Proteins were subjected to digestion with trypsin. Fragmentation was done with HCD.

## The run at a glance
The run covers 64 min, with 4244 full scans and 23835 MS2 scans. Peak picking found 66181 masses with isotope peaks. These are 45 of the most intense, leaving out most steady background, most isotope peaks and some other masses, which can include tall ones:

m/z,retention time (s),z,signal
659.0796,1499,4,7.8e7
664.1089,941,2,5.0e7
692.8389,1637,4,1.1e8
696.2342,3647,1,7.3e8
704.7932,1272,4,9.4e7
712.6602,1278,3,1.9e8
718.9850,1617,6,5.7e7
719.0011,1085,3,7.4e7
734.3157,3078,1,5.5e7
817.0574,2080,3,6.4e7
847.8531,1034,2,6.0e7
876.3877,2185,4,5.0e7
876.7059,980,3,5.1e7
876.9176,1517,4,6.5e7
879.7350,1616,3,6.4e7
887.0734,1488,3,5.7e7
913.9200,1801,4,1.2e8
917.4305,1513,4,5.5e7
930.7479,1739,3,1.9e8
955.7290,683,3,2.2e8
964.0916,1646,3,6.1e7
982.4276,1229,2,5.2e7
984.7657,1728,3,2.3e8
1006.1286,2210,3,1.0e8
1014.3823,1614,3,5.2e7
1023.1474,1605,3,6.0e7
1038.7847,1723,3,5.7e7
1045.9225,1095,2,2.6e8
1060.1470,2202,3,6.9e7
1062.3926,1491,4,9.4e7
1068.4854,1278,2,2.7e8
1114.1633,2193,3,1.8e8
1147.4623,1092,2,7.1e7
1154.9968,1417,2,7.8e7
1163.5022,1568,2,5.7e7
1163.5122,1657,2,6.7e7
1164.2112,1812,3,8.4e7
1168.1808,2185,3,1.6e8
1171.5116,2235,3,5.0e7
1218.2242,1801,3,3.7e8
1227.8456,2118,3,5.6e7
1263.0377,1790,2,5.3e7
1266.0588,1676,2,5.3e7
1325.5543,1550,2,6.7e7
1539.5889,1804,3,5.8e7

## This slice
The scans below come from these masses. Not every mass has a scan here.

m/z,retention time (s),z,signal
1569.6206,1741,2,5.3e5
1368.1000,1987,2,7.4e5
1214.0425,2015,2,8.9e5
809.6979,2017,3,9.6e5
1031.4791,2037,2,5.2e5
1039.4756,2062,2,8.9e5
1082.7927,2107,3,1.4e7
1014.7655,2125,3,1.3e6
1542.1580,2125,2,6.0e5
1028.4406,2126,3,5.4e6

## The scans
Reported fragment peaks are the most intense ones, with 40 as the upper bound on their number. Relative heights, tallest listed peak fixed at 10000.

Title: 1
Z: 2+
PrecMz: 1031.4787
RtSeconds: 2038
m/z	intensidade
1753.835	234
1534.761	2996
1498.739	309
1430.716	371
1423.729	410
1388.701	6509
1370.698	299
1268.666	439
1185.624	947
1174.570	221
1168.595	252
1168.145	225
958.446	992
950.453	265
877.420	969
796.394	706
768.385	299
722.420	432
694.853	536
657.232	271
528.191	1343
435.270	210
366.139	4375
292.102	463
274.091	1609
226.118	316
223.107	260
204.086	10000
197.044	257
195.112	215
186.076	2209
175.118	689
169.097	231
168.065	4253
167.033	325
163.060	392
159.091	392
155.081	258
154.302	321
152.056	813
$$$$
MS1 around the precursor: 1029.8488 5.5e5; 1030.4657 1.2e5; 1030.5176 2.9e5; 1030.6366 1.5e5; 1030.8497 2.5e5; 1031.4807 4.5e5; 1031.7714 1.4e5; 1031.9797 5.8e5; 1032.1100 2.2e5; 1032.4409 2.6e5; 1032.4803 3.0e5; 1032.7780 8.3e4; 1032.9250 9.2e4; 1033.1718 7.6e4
Top candidate: SYNVTSVLFR with an N-glycan of about 876 Da, composition not settled (high, 90%)
Interpreted peaks: HexNAc = 204.086; Y1 = 1388.701; HexHexNAc = 366.139; HexNAc-2H2O = 168.065; Y1+Fuc = 1534.761; HexNAc-H2O = 186.076; Hex2HexNAc = 528.191; Y4++ = 958.446; Y3++ = 877.420; Y0 = 1185.624; Y2++ = 796.394; y1 = 175.118; Y1++ = 694.853; y6 = 722.420; a2 = 223.107; Y3 = 1753.835; y3 = 435.270

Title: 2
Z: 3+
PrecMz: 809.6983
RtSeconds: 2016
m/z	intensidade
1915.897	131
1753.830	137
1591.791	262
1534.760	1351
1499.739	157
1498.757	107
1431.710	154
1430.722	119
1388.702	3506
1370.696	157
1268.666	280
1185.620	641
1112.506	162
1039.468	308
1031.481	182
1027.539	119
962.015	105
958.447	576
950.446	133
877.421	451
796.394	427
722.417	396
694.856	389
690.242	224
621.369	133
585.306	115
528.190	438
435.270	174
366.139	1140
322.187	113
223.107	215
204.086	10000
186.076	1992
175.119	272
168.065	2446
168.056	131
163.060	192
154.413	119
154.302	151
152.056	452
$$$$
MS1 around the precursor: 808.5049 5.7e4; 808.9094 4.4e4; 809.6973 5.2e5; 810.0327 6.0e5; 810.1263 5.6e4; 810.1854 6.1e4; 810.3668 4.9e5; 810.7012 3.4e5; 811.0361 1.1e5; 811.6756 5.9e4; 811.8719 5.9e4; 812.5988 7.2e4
Top candidate: SYN[Glycan:HexNAc3Hex3Fuc1]VTSVLFR (high, 90%)
Interpreted peaks: HexNAc = 204.086; Y1 = 1388.702; HexNAc-2H2O = 168.065; HexNAc-H2O = 186.076; Y1+Fuc = 1534.760; HexHexNAc = 366.139; Y0 = 1185.620; Y4++ = 958.447; Y3++ = 877.421; Hex2HexNAc = 528.190; Y2++ = 796.394; y6 = 722.417; Y1++ = 694.856; Y5++ = 1039.468; y1 = 175.119; Y2 = 1591.791; a2 = 223.107; y3 = 435.270; Y3 = 1753.830; y5 = 621.369; Y4 = 1915.897; y2 = 322.187

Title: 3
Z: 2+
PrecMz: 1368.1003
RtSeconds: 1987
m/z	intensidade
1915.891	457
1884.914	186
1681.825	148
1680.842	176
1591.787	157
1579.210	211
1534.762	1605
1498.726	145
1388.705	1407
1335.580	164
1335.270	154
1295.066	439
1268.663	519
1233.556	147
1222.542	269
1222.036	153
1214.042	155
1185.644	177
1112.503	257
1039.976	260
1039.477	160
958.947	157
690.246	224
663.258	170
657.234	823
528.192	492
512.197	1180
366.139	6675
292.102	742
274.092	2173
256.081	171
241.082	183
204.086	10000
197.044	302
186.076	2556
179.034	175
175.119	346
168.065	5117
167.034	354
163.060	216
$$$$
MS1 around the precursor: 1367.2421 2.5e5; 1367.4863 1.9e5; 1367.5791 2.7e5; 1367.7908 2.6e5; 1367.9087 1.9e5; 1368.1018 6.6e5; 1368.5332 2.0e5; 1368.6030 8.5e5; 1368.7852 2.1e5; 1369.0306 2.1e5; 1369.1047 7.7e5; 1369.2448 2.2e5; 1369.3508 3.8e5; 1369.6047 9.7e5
Top candidate: unknown

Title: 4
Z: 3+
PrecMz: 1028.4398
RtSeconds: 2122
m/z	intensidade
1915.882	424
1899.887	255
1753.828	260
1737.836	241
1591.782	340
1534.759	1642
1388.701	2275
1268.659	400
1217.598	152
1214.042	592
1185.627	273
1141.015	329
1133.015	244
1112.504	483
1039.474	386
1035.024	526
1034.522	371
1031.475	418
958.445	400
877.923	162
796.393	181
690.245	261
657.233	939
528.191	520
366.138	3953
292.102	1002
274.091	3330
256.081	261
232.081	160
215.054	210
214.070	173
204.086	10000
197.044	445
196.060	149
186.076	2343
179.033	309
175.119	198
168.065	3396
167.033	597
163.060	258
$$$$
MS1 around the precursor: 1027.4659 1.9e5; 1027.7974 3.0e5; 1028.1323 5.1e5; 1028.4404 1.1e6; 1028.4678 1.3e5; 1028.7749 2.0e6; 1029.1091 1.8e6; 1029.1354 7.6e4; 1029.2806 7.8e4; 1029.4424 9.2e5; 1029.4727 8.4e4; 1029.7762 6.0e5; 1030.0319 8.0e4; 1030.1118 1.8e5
Top candidate: unidentified

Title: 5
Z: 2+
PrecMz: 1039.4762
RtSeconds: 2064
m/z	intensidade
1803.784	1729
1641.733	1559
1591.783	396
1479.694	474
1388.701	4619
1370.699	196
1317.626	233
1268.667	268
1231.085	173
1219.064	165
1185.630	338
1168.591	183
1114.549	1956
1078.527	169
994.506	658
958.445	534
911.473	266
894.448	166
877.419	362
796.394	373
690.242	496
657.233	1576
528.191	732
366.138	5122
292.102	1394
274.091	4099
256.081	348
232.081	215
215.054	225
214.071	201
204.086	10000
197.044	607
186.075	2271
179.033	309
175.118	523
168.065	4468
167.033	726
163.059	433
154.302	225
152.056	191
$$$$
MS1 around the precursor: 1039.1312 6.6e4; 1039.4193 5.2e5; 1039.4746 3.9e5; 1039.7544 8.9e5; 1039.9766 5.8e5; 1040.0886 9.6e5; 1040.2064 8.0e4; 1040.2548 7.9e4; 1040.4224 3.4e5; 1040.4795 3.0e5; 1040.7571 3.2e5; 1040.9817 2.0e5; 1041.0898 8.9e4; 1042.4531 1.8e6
Top candidate: unassigned

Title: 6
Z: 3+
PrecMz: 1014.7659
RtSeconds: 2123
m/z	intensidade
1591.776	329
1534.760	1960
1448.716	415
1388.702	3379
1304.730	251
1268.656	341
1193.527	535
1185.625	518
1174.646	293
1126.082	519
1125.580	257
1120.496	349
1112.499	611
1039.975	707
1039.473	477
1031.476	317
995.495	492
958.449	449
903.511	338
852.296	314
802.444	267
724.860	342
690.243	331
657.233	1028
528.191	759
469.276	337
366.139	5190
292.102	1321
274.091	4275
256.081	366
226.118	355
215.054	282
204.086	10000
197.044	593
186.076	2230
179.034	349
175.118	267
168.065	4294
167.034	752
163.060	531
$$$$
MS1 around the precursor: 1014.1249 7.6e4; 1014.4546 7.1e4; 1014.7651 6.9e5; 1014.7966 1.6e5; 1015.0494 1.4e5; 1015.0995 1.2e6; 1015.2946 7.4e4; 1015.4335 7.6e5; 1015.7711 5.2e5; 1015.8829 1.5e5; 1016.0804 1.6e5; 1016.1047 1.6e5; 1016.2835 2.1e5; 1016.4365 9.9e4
Top candidate: not identified

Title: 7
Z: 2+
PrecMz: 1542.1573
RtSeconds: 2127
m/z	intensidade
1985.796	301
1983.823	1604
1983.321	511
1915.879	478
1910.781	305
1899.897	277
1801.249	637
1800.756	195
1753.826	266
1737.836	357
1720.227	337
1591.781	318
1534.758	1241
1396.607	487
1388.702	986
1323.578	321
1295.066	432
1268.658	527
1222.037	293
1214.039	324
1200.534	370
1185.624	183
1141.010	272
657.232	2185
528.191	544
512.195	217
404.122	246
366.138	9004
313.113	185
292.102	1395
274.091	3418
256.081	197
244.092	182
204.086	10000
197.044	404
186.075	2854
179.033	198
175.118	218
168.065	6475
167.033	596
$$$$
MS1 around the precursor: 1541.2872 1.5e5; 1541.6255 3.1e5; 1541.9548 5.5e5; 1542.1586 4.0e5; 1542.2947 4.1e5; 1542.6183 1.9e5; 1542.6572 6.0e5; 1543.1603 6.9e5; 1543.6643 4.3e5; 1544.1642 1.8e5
Top candidate: no reliable match

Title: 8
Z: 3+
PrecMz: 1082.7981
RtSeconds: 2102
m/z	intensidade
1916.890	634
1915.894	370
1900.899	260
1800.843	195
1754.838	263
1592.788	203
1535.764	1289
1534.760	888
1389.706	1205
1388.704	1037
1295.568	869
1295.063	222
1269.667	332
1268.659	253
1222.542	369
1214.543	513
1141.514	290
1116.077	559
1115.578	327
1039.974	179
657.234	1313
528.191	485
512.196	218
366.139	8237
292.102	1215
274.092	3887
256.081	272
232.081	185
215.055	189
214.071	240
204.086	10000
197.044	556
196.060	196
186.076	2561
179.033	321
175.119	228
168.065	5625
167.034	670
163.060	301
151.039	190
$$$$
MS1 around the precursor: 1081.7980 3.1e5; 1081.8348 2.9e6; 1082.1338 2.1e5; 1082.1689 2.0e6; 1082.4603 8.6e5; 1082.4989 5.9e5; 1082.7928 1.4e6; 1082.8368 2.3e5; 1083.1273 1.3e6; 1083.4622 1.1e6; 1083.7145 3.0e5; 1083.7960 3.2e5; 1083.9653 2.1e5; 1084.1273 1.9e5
Top candidate: unassigned

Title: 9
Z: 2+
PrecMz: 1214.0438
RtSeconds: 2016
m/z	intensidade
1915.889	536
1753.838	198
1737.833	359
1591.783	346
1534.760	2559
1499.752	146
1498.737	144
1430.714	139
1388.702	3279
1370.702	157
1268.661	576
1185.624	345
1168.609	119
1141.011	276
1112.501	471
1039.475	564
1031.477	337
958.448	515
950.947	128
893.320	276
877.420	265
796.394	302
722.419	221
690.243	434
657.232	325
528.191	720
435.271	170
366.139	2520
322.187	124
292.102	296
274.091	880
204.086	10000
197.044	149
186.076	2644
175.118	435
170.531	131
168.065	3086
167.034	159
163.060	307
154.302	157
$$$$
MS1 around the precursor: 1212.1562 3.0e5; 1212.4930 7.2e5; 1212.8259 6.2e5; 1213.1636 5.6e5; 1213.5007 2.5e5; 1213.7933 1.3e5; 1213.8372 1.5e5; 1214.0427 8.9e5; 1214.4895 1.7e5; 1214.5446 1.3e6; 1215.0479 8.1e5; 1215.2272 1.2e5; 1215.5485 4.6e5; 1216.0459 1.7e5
Top candidate: SYNVTSVLFR, glycosylated (about 1241 Da of glycan, composition uncertain) (high, 90%)
Interpreted peaks: HexNAc = 204.086; Y1 = 1388.702; HexNAc-2H2O = 168.065; HexNAc-H2O = 186.076; Y1+Fuc = 1534.760; HexHexNAc = 366.139; Hex2HexNAc = 528.191; Y5++ = 1039.475; Y4 = 1915.889; Y4++ = 958.448; y1 = 175.118; Y2+Fuc = 1737.833; Y2 = 1591.783; Y0 = 1185.624; Y2++ = 796.394; Y3++ = 877.420; y6 = 722.419; Y3 = 1753.838; y3 = 435.271; y2 = 322.187

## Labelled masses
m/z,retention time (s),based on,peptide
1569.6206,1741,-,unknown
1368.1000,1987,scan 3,unknown
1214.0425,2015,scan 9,SYNVTSVLFR carrying about 1241 Da of N-glycan of unsettled composition
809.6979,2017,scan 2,SYN[Glycan:HexNAc3Hex3Fuc1]VTSVLFR
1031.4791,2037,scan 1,SYNVTSVLFR carrying about 876 Da of N-glycan of unsettled composition
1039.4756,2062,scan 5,unknown
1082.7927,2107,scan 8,unknown
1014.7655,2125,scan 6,unknown
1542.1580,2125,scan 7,unknown
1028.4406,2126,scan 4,unknown